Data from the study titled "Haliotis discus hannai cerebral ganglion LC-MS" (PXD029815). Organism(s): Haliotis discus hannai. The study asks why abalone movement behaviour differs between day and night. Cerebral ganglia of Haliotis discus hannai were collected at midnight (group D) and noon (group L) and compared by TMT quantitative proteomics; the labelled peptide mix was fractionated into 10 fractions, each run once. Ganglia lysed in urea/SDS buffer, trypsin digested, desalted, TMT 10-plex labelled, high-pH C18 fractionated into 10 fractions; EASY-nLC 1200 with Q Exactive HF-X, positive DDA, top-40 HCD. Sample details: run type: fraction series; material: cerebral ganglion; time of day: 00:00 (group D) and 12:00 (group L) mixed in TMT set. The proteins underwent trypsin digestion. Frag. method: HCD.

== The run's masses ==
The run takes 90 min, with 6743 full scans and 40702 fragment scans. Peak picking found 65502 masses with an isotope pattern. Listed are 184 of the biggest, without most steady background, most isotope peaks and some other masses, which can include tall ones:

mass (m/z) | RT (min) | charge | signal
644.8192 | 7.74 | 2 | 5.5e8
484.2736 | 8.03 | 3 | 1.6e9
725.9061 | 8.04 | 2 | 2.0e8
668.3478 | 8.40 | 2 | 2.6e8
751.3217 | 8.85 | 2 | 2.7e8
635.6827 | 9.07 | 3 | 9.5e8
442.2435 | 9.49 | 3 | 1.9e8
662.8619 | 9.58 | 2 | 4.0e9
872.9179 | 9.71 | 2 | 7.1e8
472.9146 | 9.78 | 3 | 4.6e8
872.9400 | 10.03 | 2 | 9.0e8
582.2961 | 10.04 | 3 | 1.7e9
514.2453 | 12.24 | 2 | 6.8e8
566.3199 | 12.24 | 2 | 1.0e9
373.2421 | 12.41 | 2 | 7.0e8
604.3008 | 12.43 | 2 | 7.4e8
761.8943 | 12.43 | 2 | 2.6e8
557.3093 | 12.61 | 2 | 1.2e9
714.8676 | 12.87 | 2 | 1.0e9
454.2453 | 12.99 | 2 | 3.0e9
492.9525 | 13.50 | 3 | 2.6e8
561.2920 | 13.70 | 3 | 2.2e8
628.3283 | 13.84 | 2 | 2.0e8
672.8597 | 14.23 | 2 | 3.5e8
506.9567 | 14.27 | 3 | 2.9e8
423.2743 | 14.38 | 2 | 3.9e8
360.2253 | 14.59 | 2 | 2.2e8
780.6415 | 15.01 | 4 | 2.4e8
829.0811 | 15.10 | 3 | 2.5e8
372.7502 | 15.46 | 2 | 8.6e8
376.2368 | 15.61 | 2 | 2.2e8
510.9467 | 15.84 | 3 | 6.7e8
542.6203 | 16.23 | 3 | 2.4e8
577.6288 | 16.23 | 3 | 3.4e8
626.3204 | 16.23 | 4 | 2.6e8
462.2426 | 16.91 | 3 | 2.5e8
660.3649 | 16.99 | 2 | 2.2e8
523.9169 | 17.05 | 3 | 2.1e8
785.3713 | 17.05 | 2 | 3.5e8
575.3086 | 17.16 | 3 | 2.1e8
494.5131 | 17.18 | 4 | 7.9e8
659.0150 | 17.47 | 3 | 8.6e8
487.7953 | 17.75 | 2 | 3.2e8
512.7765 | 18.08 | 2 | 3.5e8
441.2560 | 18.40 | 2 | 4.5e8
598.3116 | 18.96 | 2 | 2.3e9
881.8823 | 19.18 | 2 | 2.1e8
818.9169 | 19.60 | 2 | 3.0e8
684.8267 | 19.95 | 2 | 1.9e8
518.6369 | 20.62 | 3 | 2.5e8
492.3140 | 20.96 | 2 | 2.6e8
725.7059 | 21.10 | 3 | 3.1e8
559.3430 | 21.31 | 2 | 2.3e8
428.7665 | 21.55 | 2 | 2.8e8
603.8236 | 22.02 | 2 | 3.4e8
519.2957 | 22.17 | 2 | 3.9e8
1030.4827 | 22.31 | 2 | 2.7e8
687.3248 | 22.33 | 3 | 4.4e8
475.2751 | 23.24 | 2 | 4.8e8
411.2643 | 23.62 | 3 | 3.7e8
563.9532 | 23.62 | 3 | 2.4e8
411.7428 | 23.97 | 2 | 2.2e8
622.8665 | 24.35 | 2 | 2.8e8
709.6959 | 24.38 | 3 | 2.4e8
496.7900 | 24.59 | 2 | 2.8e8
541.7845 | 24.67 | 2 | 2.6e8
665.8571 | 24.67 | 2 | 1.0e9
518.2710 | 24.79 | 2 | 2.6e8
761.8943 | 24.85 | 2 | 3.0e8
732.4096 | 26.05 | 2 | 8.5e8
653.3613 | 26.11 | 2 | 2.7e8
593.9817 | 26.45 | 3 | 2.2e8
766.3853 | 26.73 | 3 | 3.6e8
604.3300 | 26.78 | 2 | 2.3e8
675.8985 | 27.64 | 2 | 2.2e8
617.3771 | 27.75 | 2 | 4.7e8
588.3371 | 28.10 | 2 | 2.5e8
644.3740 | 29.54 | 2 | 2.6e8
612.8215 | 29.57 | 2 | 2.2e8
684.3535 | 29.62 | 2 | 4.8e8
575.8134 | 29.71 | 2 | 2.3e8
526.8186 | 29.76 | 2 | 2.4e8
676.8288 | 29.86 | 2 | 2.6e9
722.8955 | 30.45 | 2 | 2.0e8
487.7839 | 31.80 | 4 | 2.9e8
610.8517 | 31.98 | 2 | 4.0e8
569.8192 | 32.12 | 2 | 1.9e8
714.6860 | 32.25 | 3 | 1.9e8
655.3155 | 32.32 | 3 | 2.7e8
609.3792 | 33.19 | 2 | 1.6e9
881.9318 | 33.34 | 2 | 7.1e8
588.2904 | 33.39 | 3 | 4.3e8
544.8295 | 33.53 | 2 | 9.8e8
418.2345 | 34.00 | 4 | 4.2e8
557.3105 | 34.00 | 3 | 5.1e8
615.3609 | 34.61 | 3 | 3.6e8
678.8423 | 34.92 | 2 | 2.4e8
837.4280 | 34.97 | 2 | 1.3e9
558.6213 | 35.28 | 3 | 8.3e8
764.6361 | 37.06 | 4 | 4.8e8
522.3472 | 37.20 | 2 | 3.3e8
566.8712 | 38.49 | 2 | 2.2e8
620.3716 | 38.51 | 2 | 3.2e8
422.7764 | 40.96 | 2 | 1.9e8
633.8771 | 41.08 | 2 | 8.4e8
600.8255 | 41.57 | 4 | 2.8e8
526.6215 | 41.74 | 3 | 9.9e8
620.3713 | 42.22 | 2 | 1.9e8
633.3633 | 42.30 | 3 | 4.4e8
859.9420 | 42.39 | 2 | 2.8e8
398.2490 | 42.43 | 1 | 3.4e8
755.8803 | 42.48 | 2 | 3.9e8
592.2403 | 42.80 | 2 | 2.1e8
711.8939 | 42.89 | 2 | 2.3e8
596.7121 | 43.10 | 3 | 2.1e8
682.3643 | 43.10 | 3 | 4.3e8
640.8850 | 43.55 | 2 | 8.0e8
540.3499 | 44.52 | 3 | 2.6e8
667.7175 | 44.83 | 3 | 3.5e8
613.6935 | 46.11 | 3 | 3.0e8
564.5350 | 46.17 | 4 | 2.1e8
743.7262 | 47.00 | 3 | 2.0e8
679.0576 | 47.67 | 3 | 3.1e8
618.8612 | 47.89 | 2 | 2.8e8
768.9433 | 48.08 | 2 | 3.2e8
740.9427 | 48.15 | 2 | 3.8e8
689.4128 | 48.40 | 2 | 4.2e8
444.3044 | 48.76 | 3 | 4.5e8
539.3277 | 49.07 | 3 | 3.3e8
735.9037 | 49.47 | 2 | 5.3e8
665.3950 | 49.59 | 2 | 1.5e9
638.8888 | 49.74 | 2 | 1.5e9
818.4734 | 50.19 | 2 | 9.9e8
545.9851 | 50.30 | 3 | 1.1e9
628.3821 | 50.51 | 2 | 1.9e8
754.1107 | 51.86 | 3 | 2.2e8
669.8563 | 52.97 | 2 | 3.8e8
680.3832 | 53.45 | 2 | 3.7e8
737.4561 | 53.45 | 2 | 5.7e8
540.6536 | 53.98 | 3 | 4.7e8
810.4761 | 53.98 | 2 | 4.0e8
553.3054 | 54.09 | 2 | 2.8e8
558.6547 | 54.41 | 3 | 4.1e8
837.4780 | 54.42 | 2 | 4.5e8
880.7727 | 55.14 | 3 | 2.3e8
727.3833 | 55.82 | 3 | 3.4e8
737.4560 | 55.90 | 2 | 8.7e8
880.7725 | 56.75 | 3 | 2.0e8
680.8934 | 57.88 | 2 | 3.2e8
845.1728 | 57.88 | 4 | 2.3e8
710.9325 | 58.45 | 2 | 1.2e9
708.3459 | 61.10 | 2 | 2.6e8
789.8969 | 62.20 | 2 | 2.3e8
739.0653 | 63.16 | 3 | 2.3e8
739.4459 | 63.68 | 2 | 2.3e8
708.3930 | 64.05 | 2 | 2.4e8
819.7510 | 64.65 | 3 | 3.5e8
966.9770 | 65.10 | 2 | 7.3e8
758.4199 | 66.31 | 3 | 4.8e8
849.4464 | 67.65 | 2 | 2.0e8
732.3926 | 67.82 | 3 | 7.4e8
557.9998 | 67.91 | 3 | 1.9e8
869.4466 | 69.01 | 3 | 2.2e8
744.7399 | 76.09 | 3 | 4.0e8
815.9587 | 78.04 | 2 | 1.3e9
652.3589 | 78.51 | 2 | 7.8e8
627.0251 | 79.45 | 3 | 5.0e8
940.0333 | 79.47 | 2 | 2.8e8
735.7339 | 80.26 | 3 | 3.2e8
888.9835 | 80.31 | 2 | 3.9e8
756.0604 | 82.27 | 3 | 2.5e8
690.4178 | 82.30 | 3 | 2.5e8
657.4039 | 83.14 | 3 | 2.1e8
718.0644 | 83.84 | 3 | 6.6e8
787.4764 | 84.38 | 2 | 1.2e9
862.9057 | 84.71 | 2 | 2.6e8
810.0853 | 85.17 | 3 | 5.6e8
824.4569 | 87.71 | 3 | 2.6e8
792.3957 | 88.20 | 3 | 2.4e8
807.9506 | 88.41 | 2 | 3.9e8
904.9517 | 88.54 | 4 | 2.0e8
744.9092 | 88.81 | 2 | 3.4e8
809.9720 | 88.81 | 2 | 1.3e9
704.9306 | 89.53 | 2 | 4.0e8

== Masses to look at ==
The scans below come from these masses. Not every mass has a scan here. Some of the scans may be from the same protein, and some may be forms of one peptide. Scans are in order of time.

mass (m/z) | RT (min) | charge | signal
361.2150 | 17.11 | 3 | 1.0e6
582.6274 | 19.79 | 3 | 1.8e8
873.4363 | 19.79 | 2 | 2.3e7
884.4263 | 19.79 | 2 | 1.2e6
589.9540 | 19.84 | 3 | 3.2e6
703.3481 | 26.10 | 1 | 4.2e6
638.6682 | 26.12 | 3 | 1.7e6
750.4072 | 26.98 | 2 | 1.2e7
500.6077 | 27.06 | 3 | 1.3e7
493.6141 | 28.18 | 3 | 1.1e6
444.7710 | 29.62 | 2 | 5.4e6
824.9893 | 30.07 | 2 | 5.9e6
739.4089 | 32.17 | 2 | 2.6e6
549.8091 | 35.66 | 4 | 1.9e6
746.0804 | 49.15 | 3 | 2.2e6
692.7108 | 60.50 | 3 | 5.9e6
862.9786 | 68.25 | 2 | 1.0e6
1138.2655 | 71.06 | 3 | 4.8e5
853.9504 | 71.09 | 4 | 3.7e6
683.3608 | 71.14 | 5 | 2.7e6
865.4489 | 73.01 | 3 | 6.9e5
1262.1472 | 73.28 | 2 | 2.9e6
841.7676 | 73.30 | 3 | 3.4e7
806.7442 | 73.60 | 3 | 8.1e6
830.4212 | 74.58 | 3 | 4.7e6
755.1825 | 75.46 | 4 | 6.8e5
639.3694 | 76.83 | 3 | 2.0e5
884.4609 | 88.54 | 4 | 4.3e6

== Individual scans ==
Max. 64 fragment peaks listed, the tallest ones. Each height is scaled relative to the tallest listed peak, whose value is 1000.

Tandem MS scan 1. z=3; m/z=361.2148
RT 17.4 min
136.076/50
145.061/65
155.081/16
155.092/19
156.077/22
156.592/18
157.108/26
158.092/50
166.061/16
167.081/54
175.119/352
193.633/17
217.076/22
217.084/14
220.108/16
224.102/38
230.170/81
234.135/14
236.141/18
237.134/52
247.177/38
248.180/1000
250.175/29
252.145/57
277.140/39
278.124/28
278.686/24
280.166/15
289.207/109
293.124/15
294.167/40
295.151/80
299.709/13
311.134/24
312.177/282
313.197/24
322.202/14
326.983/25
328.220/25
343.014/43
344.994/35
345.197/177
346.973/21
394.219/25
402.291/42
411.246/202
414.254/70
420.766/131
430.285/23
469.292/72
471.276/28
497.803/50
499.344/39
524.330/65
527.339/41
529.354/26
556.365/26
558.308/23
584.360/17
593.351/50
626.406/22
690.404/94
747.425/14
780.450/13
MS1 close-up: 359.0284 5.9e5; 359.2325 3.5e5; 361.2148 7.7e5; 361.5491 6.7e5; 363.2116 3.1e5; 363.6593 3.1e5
Ions assigned:
156.592  y2^2
157.108  y1-18
158.092  y1-17
175.119  y1
230.170  intact tag
289.207  a1
294.167  y2-18
295.151  y2-17
312.177  y2
394.219  y3-17
411.246  y3
471.276  b3
524.330  y4
558.308  b4
593.351  y5-18
690.404  y6-18
747.425  y7-18
Proposed sequence: (+229.16)-SGPSIVHR (prob. 0.99)
From: Actin (Q6U1K1, Haliotis discus)

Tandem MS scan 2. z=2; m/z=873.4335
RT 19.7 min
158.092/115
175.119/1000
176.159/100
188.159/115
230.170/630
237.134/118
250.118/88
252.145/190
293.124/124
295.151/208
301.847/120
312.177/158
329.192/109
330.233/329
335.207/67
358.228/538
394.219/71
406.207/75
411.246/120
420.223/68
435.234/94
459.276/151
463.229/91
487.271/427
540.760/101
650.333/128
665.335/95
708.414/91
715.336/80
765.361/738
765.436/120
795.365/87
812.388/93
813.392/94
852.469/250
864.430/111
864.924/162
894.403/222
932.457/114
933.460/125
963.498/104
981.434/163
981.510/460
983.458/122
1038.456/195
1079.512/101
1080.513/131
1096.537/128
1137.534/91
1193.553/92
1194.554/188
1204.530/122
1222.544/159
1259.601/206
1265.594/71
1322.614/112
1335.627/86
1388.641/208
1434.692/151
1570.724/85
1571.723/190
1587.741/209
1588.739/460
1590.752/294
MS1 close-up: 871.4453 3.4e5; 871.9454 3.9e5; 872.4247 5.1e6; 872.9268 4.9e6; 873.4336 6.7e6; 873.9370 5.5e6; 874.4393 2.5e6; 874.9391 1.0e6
Against scan 1, this peptide measures about 664.23 Da heavier. Recurring here: scan 1's y1, y2 and y3. Moved by the same mass: scan 1's b4 to 1222.544 (b9 here).
Ions assigned:
158.092  y1-17
175.119  y1
230.170  intact tag
237.134  internal VH
295.151  y2-17
312.177  y2
330.233  a1
358.228  b1
394.219  y3-17
411.246  y3
459.276  a2
487.271  b2
650.333  b3
708.414  y6
765.361  b4
765.436  y7
852.469  y8
864.430  prec-18^2
864.924  prec-17^2
894.403  b5
963.498  y9-18
981.434  b6
981.510  y9
1038.456  b7
1079.512  y10-17
1080.513  y10-17 M+1
1096.537  y10
1194.554  a9
1204.530  b9-18
1222.544  b9
1259.601  y11
1335.627  b10
1388.641  y12
1434.692  b11
Proposed sequence: (+229.16)-QEYDESGPSIVHR (prob. 0.99)
From: Actin (Q6U1K1, Haliotis discus)

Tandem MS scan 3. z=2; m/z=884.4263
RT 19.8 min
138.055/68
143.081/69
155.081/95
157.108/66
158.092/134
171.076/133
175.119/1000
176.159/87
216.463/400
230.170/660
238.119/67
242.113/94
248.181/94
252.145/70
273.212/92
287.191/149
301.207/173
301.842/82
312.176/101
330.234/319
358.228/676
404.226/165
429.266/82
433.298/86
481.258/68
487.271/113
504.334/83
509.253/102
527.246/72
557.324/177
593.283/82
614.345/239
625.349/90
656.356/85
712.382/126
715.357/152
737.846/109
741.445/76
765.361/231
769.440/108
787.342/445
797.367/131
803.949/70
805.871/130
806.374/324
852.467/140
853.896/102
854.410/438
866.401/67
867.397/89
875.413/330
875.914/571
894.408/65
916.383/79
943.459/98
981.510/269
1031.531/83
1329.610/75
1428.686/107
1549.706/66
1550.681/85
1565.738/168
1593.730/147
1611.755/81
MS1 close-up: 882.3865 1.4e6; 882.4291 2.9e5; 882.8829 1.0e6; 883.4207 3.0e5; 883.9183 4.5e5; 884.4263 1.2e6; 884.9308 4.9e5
Relative to scan 2, this peptide measures about 21.99 Da heavier. Shared peaks include scan 2's b1, b2, y1, y2, y8 and y9. Moved by the same mass: that scan's b4 to 787.342, b5 to 916.383.
Ions assigned:
155.081  internal GP
157.108  y1-18
158.092  y1-17
175.119  y1
230.170  intact tag
242.113  internal SGP
312.176  y2
330.234  a1
358.228  b1
487.271  b2
787.342  b4
797.367  b12^2
852.467  y8
875.413  prec-18^2
875.914  prec-17^2
916.383  b5
981.510  y9
1565.738  a12
1593.730  b12
Proposed sequence: (+229.16)-QEYDESGPSIVHR plus a sodium ion in place of a proton (+21.982 Da), site not determined (prob. 0.90)
From: Actin (Q6U1K1, Haliotis discus)

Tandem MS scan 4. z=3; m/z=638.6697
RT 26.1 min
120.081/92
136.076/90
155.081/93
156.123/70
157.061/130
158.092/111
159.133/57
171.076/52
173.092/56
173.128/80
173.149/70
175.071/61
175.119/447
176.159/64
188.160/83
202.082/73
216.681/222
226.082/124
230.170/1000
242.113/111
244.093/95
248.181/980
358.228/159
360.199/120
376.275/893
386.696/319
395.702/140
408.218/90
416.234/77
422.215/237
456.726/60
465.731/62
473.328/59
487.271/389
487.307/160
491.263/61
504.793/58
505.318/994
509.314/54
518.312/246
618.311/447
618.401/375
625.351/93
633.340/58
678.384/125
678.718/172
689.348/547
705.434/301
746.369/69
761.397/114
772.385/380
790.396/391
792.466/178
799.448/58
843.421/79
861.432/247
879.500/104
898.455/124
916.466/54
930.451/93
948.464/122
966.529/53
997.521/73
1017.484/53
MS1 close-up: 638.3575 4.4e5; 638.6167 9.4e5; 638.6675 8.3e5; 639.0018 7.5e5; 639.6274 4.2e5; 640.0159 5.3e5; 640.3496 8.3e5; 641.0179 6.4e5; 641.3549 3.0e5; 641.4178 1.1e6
Ions assigned:
230.170  intact tag
358.228  b1
376.275  y1
487.271  b2
487.307  y2-18
505.318  y2
618.401  y3
705.434  y4
792.466  y5
879.500  y6
930.451  b7-18
948.464  b7
966.529  y7
1017.484  b8-18
Proposed sequence: (+229.16)-QEM(+15.99)ATAASSSSLEK(+229.16) (prob. 0.99)
From: Actin (Q6U1K1, Haliotis discus)

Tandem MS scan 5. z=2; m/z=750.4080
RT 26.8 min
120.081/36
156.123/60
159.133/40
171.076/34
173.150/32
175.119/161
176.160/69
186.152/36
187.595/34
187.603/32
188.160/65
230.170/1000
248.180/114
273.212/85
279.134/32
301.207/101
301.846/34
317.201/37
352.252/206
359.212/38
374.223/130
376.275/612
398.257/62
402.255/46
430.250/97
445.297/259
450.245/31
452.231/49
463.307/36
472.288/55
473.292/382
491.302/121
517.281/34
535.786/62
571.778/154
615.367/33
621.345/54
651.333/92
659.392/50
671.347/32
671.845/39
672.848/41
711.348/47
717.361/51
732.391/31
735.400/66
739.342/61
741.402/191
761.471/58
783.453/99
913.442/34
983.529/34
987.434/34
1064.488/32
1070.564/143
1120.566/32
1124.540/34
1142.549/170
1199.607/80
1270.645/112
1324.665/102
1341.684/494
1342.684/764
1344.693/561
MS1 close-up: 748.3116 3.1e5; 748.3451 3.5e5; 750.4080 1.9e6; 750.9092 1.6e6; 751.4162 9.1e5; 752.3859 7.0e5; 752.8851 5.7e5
Ions assigned:
230.170  intact tag
273.212  a1
301.207  b1
376.275  y1
402.255  a2
430.250  b2
445.297  y2-18
463.307  y2
517.281  b3
535.786  y8^2
711.348  a5
739.342  b5
741.402  prec-18^2
761.471  y5
983.529  y7
1070.564  y8
1124.540  b9
1199.607  y9
Proposed sequence: (+229.16)-AESAENALSK(+229.16), carrying a sodium ion in place of a proton (+21.982 Da) at an undetermined site (prob. 0.90)
From: Myosin heavy chain (D2DS60, Haliotis discus)

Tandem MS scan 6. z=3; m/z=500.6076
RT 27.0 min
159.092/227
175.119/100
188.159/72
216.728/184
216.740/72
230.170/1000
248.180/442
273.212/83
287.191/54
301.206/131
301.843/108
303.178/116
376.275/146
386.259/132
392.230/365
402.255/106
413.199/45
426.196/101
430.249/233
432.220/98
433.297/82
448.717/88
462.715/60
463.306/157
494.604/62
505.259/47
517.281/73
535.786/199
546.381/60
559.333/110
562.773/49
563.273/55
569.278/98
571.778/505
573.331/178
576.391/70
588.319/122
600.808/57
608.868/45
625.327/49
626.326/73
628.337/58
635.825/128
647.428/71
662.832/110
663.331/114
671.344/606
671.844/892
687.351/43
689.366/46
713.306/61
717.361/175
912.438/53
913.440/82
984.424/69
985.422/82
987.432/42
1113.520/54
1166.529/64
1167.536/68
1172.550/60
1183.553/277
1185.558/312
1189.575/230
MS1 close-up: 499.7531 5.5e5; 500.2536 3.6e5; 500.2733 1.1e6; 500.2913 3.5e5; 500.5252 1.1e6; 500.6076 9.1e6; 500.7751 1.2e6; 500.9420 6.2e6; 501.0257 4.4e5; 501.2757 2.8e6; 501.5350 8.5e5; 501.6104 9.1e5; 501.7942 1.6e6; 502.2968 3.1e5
Same neutral mass and time as scan 5, whose b2, b3, y2 and y8^2 are here too. So it is probably the same peptide, though this scan can't settle it alone.
Ions assigned: no assignments
Proposed sequence: no reliable match

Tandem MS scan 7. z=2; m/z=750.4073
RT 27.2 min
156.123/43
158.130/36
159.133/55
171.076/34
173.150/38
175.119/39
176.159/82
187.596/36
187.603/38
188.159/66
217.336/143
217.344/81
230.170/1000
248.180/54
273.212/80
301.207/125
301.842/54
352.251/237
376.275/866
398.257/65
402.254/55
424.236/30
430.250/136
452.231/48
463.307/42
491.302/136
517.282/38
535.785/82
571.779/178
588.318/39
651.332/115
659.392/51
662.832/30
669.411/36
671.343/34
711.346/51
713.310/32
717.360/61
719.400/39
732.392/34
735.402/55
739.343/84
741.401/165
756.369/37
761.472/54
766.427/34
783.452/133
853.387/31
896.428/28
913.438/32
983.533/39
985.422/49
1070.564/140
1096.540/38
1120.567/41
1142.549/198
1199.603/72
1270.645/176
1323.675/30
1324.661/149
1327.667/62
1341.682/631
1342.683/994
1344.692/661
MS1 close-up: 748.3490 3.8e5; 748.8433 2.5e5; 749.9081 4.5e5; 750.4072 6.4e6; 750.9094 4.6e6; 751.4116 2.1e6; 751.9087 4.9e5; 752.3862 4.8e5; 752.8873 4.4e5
The same precursor as scan 5 and at about the same time. Recurring here: that scan's b5, y1, y2, y5, y7, y8, y8^2 and y9.
Ions assigned:
230.170  intact tag
273.212  a1
301.207  b1
376.275  y1
402.254  a2
430.250  b2
463.307  y2
517.282  b3
535.785  y8^2
588.318  b4
711.346  a5
739.343  b5
741.401  prec-18^2
761.472  y5
853.387  b6
983.533  y7
1070.564  y8
1199.603  y9
Proposed sequence: (+229.16)-AESAENALSK(+229.16) with a sodium ion in place of a proton (+21.982 Da) (unlocalised) (prob. 0.90)
From: Myosin heavy chain (D2DS60, Haliotis discus)

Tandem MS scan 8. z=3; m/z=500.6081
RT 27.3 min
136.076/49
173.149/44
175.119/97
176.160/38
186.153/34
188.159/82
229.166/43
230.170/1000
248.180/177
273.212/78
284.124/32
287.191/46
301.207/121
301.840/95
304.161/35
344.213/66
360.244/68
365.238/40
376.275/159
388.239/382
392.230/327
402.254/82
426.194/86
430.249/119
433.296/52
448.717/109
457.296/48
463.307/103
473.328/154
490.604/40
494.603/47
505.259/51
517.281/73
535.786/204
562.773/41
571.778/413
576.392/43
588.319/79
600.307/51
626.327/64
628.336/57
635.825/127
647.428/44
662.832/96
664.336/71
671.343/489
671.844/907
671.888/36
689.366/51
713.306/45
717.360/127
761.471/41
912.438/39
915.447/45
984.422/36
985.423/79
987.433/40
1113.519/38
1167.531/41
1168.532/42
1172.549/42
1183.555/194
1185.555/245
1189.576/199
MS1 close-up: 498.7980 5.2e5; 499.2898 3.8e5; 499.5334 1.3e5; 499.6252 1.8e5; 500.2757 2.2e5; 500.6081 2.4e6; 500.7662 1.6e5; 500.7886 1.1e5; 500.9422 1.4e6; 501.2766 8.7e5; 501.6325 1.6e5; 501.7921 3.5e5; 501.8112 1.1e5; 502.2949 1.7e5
Same neutral mass as scan 5, at another charge and at about the same time. The peaks in common include that scan's b1, b2, b3, y1, y2, y5 and y8^2.
Ions assigned:
230.170  intact tag
273.212  a1
301.207  b1
376.275  y1
402.254  a2
430.249  b2
463.307  y2
494.603  prec-18^3
517.281  b3
535.786  y8^2
576.392  y3
588.319  b4
600.307  y9^2
647.428  y4
761.471  y5
Proposed sequence: (+229.16)-AESAENALSK(+229.16) and a sodium ion in place of a proton (+21.982 Da), position not fixed by the fragments (prob. 0.90)
From: Myosin heavy chain (D2DS60, Haliotis discus)

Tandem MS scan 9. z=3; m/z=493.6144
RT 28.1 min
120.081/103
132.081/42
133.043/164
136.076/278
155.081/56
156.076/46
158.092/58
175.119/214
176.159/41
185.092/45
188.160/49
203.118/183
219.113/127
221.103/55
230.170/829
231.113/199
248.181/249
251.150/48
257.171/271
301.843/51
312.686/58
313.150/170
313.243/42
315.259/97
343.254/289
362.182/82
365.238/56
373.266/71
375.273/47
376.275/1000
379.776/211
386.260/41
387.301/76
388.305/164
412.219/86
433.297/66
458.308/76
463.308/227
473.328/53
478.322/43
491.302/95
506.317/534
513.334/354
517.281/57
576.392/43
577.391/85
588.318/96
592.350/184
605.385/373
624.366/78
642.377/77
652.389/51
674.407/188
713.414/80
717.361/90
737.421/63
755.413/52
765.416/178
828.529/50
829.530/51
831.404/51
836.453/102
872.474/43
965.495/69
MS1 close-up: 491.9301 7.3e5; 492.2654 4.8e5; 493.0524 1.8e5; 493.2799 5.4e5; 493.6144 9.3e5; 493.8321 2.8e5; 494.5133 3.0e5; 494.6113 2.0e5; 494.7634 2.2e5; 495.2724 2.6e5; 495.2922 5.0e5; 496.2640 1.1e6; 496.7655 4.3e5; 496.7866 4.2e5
Ions assigned:
230.170  intact tag
376.275  y1
463.308  y2
517.281  b3
576.392  y3
577.391  y3 M+1
588.318  b4
717.361  b5
831.404  b6
Proposed sequence: (+229.16)-AESAENALSK(+229.16) as its M+1 isotope (prob. 0.99)
From: Myosin heavy chain (D2DS60, Haliotis discus)

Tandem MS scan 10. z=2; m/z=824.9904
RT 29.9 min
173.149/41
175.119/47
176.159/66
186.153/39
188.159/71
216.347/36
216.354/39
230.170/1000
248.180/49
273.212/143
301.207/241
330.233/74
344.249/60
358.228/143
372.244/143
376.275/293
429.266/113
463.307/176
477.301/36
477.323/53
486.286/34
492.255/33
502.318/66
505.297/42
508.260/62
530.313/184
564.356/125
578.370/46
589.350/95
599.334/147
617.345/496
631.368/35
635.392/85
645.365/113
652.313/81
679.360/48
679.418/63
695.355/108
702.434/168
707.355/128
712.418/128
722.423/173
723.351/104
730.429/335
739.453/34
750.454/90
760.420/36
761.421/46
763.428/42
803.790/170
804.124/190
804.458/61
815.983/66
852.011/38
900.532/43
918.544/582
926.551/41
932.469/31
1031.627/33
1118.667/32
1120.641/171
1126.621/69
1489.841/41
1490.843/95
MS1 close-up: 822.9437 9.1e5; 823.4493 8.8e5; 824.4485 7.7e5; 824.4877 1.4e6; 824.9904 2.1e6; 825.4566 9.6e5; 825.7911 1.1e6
Ions assigned:
230.170  intact tag
273.212  a1
301.207  b1
344.249  a2
372.244  b2
376.275  y1
429.266  b3
463.307  y2
502.318  a4
530.313  b4
564.356  y3
589.350  a5
599.334  b5-18
617.345  b5
635.392  y4
702.434  a6
712.418  b6-18
722.423  y5
730.429  b6
804.458  y6-17
900.532  y7-18
918.544  y7
926.551  b8
1031.627  y8
1118.667  y9
Proposed sequence: (+229.16)-AAGTSIPVSATSK(+229.16) as its M+1 isotope (prob. 0.99)
From: Acetylcholine binding protein 1 (B5KGU8, Haliotis discus)

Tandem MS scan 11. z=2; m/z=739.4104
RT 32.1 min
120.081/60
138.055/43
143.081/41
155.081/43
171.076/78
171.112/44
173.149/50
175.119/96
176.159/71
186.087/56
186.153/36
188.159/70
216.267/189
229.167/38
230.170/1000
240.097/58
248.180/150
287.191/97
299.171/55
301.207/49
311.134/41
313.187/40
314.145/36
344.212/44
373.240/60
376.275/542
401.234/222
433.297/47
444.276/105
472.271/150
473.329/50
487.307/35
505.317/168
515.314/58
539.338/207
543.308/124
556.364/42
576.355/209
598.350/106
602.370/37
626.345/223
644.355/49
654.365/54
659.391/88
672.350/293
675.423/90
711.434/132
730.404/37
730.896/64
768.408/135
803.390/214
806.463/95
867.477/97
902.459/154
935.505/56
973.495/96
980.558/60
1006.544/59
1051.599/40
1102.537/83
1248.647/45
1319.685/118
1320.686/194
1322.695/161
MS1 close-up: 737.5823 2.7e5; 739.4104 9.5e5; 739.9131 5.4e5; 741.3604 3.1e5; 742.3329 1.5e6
Ions assigned: no assignments
Proposed sequence: unknown

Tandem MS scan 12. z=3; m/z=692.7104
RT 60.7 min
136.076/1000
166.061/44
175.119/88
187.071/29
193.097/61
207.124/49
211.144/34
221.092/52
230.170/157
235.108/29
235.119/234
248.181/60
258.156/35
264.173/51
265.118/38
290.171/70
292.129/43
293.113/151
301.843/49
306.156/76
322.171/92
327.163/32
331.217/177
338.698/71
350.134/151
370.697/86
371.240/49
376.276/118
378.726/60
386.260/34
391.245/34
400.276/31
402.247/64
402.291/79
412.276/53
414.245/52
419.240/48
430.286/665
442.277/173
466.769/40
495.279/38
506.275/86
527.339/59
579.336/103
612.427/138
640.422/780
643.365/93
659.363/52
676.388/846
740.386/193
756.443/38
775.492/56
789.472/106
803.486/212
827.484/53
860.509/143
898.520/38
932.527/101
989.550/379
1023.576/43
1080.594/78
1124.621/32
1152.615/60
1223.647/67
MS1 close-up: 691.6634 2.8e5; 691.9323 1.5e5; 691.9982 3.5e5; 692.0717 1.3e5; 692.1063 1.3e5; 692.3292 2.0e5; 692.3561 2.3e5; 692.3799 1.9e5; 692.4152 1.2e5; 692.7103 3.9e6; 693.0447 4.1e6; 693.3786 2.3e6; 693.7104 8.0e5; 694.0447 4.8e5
Ions assigned:
136.076  immonium Y
175.119  y1
187.071  internal EG
193.097  internal GY-28
207.124  internal PH-28
211.144  internal PI
221.092  internal GY
230.170  intact tag
235.108  internal YA
235.119  internal PH
258.156  y2-64
265.118  internal YE-28
290.171  y5-64^2
292.129  internal GYA
293.113  internal YE
306.156  internal PHA
322.171  y5^2
331.217  b1
338.698  y6-64^2
350.134  internal YEG
370.697  y6^2
371.240  y3-64
402.291  a2
412.276  b2-18
419.240  internal ALPH
430.286  b2
442.277  y4-64
506.275  y4
527.339  b3
579.336  y5-64
612.427  a4
640.422  b4
676.388  y6-64
740.386  y6
775.492  a5
789.472  y7-64
803.486  b5
860.509  y8-64
932.527  b6
989.550  b7
1023.576  y9-64
1080.594  y10-64
1124.621  a8
1152.615  b8
1223.647  b9
Proposed sequence: (+229.16)-TVPIYEGYALPHAIM(+15.99)R (prob. 0.95)
From: Actin (Q6U1K1, Haliotis discus)

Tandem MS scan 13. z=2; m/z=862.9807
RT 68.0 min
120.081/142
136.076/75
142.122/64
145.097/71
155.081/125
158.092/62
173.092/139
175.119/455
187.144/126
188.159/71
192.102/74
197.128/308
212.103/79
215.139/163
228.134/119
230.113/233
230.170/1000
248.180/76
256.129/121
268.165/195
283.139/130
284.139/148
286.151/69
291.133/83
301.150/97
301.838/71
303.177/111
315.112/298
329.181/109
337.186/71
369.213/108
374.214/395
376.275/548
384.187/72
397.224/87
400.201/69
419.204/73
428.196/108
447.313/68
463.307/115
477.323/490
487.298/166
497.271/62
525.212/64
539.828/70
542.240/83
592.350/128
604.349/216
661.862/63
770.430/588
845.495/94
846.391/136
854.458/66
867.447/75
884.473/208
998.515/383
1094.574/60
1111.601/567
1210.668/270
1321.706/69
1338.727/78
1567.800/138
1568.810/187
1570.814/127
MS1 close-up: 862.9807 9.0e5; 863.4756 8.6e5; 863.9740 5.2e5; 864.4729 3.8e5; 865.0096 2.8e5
Ions assigned:
145.097  internal TA-28
155.081  internal TA-18
158.092  y1-17
173.092  internal TA
175.119  y1
187.144  a2
197.128  b2-18
212.103  internal NP
215.139  b2
228.134  internal QV
230.113  internal TQ
268.165  b3-18
283.139  internal ATQ-18
284.139  internal PW
286.151  y2-17
301.150  internal ATQ
303.177  y2
329.181  internal TQV
369.213  b4-18
374.214  y3
397.224  internal PWI
487.298  y4
497.271  b5-18
770.430  y6
854.458  prec-17^2
867.447  y7-17
884.473  y7
998.515  y8
1094.574  y9-17
1111.601  y9
1210.668  y10
1321.706  y11-17
1338.727  y11
Proposed sequence: LTATQVLNNPWIAQR (prob. 0.99)
From: non-specific serine/threonine protein kinase (S6K, A0A8F5XZH4, Haliotis discus)

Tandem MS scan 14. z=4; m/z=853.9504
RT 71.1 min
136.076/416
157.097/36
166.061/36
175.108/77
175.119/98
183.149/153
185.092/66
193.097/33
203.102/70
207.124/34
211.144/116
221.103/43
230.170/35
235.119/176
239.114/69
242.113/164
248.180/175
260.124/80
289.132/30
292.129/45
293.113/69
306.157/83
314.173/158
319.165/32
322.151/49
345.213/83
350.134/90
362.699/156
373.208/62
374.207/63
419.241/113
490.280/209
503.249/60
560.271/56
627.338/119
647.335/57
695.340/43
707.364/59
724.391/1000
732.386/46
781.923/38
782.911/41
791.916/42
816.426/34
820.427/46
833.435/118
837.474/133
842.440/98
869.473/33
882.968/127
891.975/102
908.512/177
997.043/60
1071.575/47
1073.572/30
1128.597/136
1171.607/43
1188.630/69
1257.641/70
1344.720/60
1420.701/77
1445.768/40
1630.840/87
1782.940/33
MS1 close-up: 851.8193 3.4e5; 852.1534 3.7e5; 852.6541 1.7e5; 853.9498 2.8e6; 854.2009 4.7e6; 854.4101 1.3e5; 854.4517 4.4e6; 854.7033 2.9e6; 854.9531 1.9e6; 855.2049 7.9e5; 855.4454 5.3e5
Ions assigned:
136.076  immonium Y
157.097  internal GV
175.119  y1
183.149  internal PI-28
207.124  internal PH-28
211.144  internal PI
221.103  internal TH-18
230.170  intact tag
235.119  internal PH
239.114  internal TH
289.132  y2-17
292.129  internal GYA
293.113  internal YE
306.157  y2
314.173  y5^2
350.134  internal YEG
362.699  y6^2
374.207  internal PIY
419.241  y3
490.280  y4
503.249  internal PIYE
560.271  internal PIYEG
627.338  y5
707.364  y6-17
724.391  y6
782.911  b14-18^2
791.916  b14^2
833.435  b15-18^2
837.474  y7
842.440  b15^2
882.968  b16-18^2
891.975  b16^2
908.512  y8
997.043  b18^2
1071.575  y9
1128.597  y10
1171.607  b21^2
1188.630  b10
1257.641  y11
1344.720  b12
1420.701  y12
1445.768  b13
1630.840  y14
1782.940  b16
Proposed sequence: (+229.16)-TTGIVLDSGDGVTHTVPIYEGYALPHAIMR (prob. 0.99)
From: Actin (Q6U1K1, Haliotis discus)

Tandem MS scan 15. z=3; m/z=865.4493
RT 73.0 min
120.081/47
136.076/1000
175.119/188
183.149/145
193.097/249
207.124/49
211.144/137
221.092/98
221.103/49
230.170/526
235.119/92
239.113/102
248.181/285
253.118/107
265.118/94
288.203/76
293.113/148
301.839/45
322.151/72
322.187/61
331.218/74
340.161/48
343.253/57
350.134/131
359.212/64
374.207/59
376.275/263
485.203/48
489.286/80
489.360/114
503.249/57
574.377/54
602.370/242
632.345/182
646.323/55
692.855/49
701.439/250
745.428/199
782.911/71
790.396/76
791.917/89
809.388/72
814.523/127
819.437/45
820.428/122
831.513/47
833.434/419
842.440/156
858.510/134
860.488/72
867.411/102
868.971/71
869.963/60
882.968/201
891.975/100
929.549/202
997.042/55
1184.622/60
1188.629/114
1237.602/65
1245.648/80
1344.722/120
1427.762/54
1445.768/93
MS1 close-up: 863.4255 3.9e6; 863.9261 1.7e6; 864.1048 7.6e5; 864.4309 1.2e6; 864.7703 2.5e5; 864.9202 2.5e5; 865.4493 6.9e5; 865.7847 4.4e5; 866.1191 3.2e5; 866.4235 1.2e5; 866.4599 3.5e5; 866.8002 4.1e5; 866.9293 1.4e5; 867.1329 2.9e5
Against scan 14, the neutral mass is about 818.45 Da lighter. Recurring here: that scan's b10, b12, b13, b14^2, b15^2, b16^2 and b18^2.
Ions assigned:
136.076  immonium Y
183.149  internal PI-28
193.097  internal GY-28
211.144  internal PI
221.092  internal GY
221.103  internal TH-18
230.170  intact tag
239.113  internal TH
253.118  y2
265.118  internal YE-28
293.113  internal YE
322.151  internal THT-18
331.218  b1
340.161  internal THT
350.134  internal YEG
374.207  internal PIY
489.286  b3
503.249  internal PIYE
574.377  a4
602.370  b4
701.439  b5
782.911  b14-18^2
791.917  b14^2
814.523  b6
833.434  b15-18^2
842.440  b15^2
882.968  b16-18^2
891.975  b16^2
929.549  b7
997.042  b18^2
1188.629  b10
1245.648  b11
1344.722  b12
1427.762  b13-18
1445.768  b13
Proposed sequence: (+229.16)-TTGIVLDSGDGVTHTVPIYEGYA (prob. 0.99)
From: Actin (Q6U1K1, Haliotis discus)

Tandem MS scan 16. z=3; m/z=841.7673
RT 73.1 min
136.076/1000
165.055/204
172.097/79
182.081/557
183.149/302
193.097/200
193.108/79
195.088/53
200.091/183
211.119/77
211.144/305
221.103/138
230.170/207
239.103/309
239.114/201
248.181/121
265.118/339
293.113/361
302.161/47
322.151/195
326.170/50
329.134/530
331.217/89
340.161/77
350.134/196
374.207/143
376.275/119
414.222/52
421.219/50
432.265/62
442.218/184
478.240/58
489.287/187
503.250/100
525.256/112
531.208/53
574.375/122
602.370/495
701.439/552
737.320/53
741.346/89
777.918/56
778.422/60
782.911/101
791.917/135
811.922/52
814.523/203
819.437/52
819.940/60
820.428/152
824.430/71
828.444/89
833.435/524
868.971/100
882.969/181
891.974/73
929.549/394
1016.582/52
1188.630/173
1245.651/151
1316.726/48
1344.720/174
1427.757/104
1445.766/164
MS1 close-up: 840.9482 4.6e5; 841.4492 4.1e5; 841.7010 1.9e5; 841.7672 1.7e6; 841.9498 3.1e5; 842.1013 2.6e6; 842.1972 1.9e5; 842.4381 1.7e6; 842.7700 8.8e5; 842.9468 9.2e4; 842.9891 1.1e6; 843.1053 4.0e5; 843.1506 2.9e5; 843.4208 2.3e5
Compared with scan 15, this peptide measures about 71.05 Da lighter. Recurring here: scan 15's b6, b7, b10, b11, b12, b13, b14^2 and b16^2.
Ions assigned:
136.076  immonium Y
182.081  y1
183.149  internal PI-28
211.119  internal TH-28
211.144  internal PI
221.103  internal TH-18
230.170  intact tag
239.103  y2
239.114  internal TH
265.118  internal YE-28
293.113  internal YE
322.151  internal THT-18
331.217  b1
340.161  internal THT
350.134  y3-18
374.207  internal PIY
432.265  b2
489.287  b3
503.250  internal PIYE
531.208  y4
574.375  a4
602.370  b4
701.439  b5
741.346  y6
782.911  b14-18^2
791.917  b14^2
814.523  b6
833.435  b15-18^2
882.969  b16-18^2
891.974  b16^2
929.549  b7
1016.582  b8
1188.630  b10
1245.651  b11
1316.726  a12
1344.720  b12
1427.757  b13-18
1445.766  b13
Proposed sequence: (+229.16)-TTGIVLDSGDGVTHTVPIYEGY (prob. 0.99)
From: Actin (Q6U1K1, Haliotis discus)

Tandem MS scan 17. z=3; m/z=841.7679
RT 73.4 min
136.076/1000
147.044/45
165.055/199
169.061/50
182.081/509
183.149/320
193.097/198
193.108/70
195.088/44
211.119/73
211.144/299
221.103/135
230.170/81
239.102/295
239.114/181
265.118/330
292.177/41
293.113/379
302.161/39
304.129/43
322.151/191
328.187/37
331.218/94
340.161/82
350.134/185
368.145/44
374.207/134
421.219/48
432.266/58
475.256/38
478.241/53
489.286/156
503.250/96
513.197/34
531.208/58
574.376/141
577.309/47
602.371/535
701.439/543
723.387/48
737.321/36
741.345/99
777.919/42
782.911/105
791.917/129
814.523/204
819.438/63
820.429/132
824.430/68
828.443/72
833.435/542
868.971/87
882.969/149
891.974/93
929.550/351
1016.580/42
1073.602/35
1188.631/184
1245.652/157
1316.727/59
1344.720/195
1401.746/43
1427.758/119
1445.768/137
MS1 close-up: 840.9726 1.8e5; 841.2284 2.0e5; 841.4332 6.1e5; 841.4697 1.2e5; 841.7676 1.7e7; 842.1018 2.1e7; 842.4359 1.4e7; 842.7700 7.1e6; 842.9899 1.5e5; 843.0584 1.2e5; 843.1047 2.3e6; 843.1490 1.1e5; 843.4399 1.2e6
Same precursor as scan 16 and at about the same time. Shared peaks include that scan's b12, b13, b14^2, b16^2, y1, y2, y4 and y6.
Ions assigned:
136.076  immonium Y
182.081  y1
183.149  internal PI-28
211.119  internal TH-28
211.144  internal PI
221.103  internal TH-18
230.170  intact tag
239.102  y2
239.114  internal TH
265.118  internal YE-28
293.113  internal YE
322.151  internal THT-18
328.187  internal VLD
331.218  b1
340.161  internal THT
350.134  y3-18
368.145  y3
374.207  internal PIY
432.266  b2
489.286  b3
503.250  internal PIYE
513.197  y4-18
531.208  y4
574.376  a4
602.371  b4
701.439  b5
741.345  y6
782.911  b14-18^2
791.917  b14^2
814.523  b6
833.435  b15-18^2
882.969  b16-18^2
891.974  b16^2
929.550  b7
1016.580  b8
1073.602  b9
1188.631  b10
1245.652  b11
1316.727  a12
1344.720  b12
1427.758  b13-18
1445.768  b13
Proposed sequence: (+229.16)-TTGIVLDSGDGVTHTVPIYEGY (prob. 0.99)
From: Actin (Q6U1K1, Haliotis discus)

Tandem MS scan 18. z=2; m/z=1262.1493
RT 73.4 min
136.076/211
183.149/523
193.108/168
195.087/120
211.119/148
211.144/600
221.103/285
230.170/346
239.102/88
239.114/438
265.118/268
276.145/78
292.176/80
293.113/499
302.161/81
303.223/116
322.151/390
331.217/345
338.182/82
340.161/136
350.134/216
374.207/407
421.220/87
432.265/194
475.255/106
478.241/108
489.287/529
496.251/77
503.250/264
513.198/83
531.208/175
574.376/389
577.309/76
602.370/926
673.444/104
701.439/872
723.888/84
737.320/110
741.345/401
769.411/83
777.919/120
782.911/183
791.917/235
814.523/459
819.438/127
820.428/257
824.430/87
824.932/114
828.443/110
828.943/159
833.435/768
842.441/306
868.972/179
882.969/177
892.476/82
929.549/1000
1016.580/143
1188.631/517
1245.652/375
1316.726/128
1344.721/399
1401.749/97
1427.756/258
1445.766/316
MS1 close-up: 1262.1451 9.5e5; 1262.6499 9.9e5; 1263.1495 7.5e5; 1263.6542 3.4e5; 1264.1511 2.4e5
Same neutral mass as scan 17, in a different charge state and at about the same time. Shared peaks include scan 17's b10, b11, b12, b13, b14^2, y2, y4 and y6.
Ions assigned:
136.076  immonium Y
183.149  internal PI-28
211.119  internal TH-28
211.144  internal PI
221.103  internal TH-18
230.170  intact tag
239.102  y2
239.114  internal TH
265.118  internal YE-28
293.113  internal YE
303.223  a1
322.151  internal THT-18
331.217  b1
338.182  internal VTH
340.161  internal THT
350.134  y3-18
374.207  internal PIY
432.265  b2
489.287  b3
503.250  internal PIYE
513.198  y4-18
531.208  y4
574.376  a4
602.370  b4
673.444  a5
701.439  b5
741.345  y6
782.911  b14-18^2
791.917  b14^2
814.523  b6
833.435  b15-18^2
842.441  b15^2
882.969  b16-18^2
929.549  b7
1016.580  b8
1188.631  b10
1245.652  b11
1316.726  a12
1344.721  b12
1427.756  b13-18
1445.766  b13
Proposed sequence: (+229.16)-TTGIVLDSGDGVTHTVPIYEGY (prob. 0.99)
From: Actin (Q6U1K1, Haliotis discus)

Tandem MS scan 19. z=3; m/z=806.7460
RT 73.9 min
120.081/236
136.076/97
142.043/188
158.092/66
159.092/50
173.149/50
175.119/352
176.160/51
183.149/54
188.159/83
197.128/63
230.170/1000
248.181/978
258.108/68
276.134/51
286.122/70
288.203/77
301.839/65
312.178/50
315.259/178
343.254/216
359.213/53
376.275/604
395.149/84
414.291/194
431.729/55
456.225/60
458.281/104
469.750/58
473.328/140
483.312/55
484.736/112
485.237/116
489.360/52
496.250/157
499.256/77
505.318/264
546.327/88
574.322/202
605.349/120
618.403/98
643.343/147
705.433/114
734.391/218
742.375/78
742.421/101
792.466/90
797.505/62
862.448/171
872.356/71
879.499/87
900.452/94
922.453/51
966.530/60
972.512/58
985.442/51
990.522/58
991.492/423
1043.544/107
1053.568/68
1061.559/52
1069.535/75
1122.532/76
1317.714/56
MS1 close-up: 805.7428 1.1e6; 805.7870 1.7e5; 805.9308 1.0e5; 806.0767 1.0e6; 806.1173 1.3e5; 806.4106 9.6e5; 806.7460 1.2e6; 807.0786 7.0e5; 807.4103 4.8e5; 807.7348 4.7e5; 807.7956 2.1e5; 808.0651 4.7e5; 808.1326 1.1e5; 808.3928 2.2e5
Compared with scan 4, this peptide measures about 504.23 Da heavier. Shared peaks include that scan's y1, y2, y3, y4, y5, y6 and y7. Shifted by that mass: that scan's b1 to 862.448 (b5 here), b2 to 991.492 (b6 here).
Ions assigned:
120.081  immonium F
230.170  intact tag
315.259  a1
343.254  b1
376.275  y1
458.281  b2
505.318  y2
605.349  b3
618.403  y3
705.433  y4
734.391  b4
792.466  y5
862.448  b5
879.499  y6
966.530  y7
991.492  b6
Proposed sequence: (+229.16)-LDFEQEM(+15.99)ATAASSSSLEK(+229.16) (prob. 0.99)
From: Actin (Q6U1K1, Haliotis discus)

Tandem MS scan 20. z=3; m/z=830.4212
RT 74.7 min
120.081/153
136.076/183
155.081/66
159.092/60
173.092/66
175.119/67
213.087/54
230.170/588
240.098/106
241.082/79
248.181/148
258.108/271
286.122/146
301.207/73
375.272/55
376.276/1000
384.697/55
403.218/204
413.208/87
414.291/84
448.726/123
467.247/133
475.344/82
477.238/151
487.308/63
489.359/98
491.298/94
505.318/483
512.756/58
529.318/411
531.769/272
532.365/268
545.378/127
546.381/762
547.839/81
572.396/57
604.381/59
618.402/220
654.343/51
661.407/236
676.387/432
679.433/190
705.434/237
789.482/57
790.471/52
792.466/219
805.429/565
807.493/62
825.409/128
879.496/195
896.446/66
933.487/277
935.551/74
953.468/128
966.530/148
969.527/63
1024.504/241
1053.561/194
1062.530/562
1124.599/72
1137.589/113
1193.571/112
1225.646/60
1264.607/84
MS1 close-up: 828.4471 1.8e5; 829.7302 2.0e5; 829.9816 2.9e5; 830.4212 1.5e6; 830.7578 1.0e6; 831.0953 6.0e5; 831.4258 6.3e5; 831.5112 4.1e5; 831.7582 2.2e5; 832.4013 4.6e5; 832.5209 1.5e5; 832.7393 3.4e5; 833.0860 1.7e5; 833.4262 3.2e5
Against scan 19, this peptide measures about 71.03 Da heavier. Shared peaks include scan 19's y1, y2, y3, y4, y5, y6 and y7. Shifted by that mass: scan 19's b2 to 529.318 (b3 here), b3 to 676.387 (b4 here), b4 to 805.429 (b5 here), b5 to 933.487 (b6 here), b6 to 1062.530 (b7 here).
Ions assigned:
120.081  immonium F
155.081  internal AT-18
173.092  internal AT
230.170  intact tag
240.098  internal EQ-18
258.108  internal EQ
301.207  b1
376.276  y1
414.291  b2
487.308  y2-18
505.318  y2
529.318  b3
618.402  y3
676.387  b4
705.434  y4
792.466  y5
805.429  b5
879.496  y6
933.487  b6
966.530  y7
1062.530  b7
Proposed sequence: (+229.16)-ALDFEQEM(+15.99)ATAASSSSLEK(+229.16) (prob. 0.99)
From: Actin (Q6U1K1, Haliotis discus)

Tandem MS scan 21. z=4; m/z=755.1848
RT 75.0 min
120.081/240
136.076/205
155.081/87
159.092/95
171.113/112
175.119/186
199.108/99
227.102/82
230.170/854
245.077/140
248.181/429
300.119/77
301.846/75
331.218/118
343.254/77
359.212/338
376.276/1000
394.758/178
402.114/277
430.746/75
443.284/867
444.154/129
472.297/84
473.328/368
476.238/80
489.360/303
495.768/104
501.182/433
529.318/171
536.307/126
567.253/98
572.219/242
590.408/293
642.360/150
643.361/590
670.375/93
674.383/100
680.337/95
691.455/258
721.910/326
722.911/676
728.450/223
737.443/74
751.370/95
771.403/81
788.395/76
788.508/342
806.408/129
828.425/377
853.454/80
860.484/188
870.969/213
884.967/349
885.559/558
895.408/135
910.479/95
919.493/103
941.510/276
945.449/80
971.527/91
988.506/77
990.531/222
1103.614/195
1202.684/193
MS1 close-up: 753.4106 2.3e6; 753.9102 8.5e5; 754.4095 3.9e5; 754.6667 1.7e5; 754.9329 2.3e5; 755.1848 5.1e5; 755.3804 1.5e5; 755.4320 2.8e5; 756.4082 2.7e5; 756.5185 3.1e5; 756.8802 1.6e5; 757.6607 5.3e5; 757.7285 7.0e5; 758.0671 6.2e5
Ions assigned:
171.113  internal GI
199.108  internal PT
230.170  intact tag
331.218  b1
376.276  y1
394.758  y5^2
443.284  y6^2
489.360  y2
590.408  y3
670.375  b11^2
691.455  y4
771.403  b13^2
788.395  b6-18
788.508  y5
806.408  b6
828.425  b15^2
884.967  b16^2
885.559  y6
919.493  b7
941.510  b17^2
990.531  b8
1103.614  b9
1202.684  b10
Proposed sequence: (+229.16)-TSASETLALVHSDGGILHIPPTTIK(+229.16) as its M+1 isotope (prob. 0.99)
From: Acetylcholine binding protein 1 (B5KGU8, Haliotis discus)

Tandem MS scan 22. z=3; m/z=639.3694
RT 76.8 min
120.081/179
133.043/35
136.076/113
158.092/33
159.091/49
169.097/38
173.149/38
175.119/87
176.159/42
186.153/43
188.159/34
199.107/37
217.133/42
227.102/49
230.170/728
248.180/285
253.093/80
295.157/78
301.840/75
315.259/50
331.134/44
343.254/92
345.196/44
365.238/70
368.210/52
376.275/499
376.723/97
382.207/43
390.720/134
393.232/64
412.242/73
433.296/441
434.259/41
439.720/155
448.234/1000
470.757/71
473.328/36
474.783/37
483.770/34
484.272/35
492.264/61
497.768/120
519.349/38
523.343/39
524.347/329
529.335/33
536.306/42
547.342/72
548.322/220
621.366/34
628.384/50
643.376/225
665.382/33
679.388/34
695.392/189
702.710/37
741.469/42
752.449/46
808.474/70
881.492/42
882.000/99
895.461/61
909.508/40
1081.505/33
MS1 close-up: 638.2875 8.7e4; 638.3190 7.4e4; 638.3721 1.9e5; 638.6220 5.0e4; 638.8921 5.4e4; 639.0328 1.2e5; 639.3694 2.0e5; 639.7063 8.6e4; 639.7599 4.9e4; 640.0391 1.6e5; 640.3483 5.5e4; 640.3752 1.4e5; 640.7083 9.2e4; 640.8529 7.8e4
Ions assigned:
120.081  immonium F
159.091  immonium W
230.170  intact tag
253.093  internal HD
315.259  a1
343.254  b1
376.275  y1
382.207  b4-17^2
390.720  b4^2
433.296  y2
439.720  b5-17^2
448.234  b5^2
497.768  b6^2
529.335  b2
548.322  y3
643.376  b3
695.392  y4
808.474  y5
895.461  b5
Proposed sequence: (+229.16)-IWNHDVILFN(+0.98)GK(+229.16) as its M+1 isotope (prob. 0.90)
From: Acetylcholine binding protein 1 (B5KGU8, Haliotis discus)

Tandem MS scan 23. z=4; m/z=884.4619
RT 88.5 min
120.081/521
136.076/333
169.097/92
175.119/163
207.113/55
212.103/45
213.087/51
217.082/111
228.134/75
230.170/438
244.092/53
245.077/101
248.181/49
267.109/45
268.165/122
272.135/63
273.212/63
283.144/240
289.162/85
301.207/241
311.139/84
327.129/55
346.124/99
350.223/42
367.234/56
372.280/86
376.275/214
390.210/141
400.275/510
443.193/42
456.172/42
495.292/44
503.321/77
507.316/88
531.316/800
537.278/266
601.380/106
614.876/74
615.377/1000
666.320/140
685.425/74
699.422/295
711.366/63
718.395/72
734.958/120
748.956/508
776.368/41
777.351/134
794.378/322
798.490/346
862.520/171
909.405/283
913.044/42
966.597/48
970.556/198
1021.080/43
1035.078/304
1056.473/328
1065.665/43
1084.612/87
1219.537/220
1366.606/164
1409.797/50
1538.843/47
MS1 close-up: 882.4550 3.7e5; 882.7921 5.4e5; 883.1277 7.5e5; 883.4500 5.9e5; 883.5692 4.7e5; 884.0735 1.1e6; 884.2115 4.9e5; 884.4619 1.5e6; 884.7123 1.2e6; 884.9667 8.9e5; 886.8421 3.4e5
Ions assigned:
120.081  immonium F
136.076  immonium Y
169.097  internal PA
175.119  y1
217.082  internal TD
228.134  internal VQ
230.170  intact tag
244.092  internal DQ
245.077  internal DE
268.165  internal PAV
272.135  y2-17
273.212  a1
283.144  internal FY-28
289.162  y2
301.207  b1
311.139  internal FY
346.124  internal TDE
367.234  internal PAVV
372.280  a2
390.210  y3
400.275  b2
495.292  internal PAVVQ
503.321  a3
531.316  b3
537.278  y4
615.377  b7^2
666.320  y5
699.422  b9^2
748.956  b10^2
776.368  y6-18
777.351  y6-17
794.378  y6
798.490  b11^2
862.520  b12^2
909.405  y7
913.044  b13^2
970.556  b14^2
1035.078  b15^2
1056.473  y8
1084.612  b16^2
1219.537  y9
1366.606  y10
Proposed sequence: (+229.16)-AVMPPFK(+229.16)PAVVQTDEVFYFDQEFTNR as its M+1 isotope (prob. 0.99)
From: non-specific serine/threonine protein kinase (S6K, A0A8F5XZH4, Haliotis discus)

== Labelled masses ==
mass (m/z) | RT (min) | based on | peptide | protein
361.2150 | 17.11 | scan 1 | (+229.16)-SGPSIVHR | Actin (Q6U1K1)
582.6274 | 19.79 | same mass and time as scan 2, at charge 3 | (+229.16)-QEYDESGPSIVHR | Actin (Q6U1K1)
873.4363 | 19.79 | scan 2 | (+229.16)-QEYDESGPSIVHR | Actin (Q6U1K1)
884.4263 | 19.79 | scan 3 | (+229.16)-QEYDESGPSIVHR plus a sodium ion in place of a proton (+21.982 Da), site not determined | Actin (Q6U1K1)
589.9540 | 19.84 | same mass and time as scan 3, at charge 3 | (+229.16)-QEYDESGPSIVHR with a sodium ion in place of a proton (+21.982 Da); the site is not settled | Actin (Q6U1K1)
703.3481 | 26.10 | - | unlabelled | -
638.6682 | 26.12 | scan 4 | (+229.16)-QEM(+15.99)ATAASSSSLEK(+229.16) | Actin (Q6U1K1)
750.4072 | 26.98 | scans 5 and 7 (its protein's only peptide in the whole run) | (+229.16)-AESAENALSK(+229.16) + a sodium ion in place of a proton (+21.982 Da) (site open) | Myosin heavy chain (D2DS60) (rests on one peptide)
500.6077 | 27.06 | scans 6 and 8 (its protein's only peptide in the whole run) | (+229.16)-AESAENALSK(+229.16) plus a sodium ion in place of a proton (+21.982 Da), site not determined | Myosin heavy chain (D2DS60) (rests on one peptide)
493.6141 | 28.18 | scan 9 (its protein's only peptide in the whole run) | (+229.16)-AESAENALSK(+229.16) as its M+1 isotope | Myosin heavy chain (D2DS60) (rests on one peptide)
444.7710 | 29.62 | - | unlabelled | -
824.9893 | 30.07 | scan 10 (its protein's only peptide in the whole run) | (+229.16)-AAGTSIPVSATSK(+229.16) as its M+1 isotope | Acetylcholine binding protein 1 (B5KGU8) (rests on one peptide)
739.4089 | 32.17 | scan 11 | unlabelled | -
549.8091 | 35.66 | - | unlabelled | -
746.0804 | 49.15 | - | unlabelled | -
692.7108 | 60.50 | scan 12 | (+229.16)-TVPIYEGYALPHAIM(+15.99)R | Actin (Q6U1K1)
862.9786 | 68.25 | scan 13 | LTATQVLNNPWIAQR | S6K
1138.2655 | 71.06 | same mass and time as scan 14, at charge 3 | (+229.16)-TTGIVLDSGDGVTHTVPIYEGYALPHAIMR | Actin (Q6U1K1)
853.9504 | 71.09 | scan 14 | (+229.16)-TTGIVLDSGDGVTHTVPIYEGYALPHAIMR | Actin (Q6U1K1)
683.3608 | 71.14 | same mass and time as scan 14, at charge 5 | (+229.16)-TTGIVLDSGDGVTHTVPIYEGYALPHAIMR | Actin (Q6U1K1)
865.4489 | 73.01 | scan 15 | (+229.16)-TTGIVLDSGDGVTHTVPIYEGYA | Actin (Q6U1K1)
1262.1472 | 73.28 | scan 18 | (+229.16)-TTGIVLDSGDGVTHTVPIYEGY | Actin (Q6U1K1)
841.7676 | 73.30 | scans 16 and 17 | (+229.16)-TTGIVLDSGDGVTHTVPIYEGY | Actin (Q6U1K1)
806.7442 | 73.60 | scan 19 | (+229.16)-LDFEQEM(+15.99)ATAASSSSLEK(+229.16) | Actin (Q6U1K1)
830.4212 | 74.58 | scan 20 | (+229.16)-ALDFEQEM(+15.99)ATAASSSSLEK(+229.16) | Actin (Q6U1K1)
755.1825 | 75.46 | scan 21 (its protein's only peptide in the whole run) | (+229.16)-TSASETLALVHSDGGILHIPPTTIK(+229.16) as its M+1 isotope | Acetylcholine binding protein 1 (B5KGU8) (rests on one peptide)
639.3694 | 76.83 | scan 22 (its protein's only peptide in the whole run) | (+229.16)-IWNHDVILFN(+0.98)GK(+229.16) as its M+1 isotope | Acetylcholine binding protein 1 (B5KGU8) (rests on one peptide)
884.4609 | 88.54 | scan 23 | (+229.16)-AVMPPFK(+229.16)PAVVQTDEVFYFDQEFTNR as its M+1 isotope | S6K

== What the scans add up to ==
- Scans 1, 2, 3, 4, 12, 14, 15, 16, 17, 18, 19 and 20: 9 peptides of Actin (Q6U1K1, Haliotis discus). These scans cover residues 149-178, 221-239 and 361-373 of its 376 residues.
- Scans 10, 21 and 22: 3 peptides of Acetylcholine binding protein 1 (B5KGU8, Haliotis discus). These scans cover residues 33-45 and 103-139 of its 234 residues.
- Scans 13 and 23: 2 peptides of non-specific serine/threonine protein kinase (S6K, A0A8F5XZH4, Haliotis discus). These scans cover residues 283-308 and 614-628 of its 656 residues.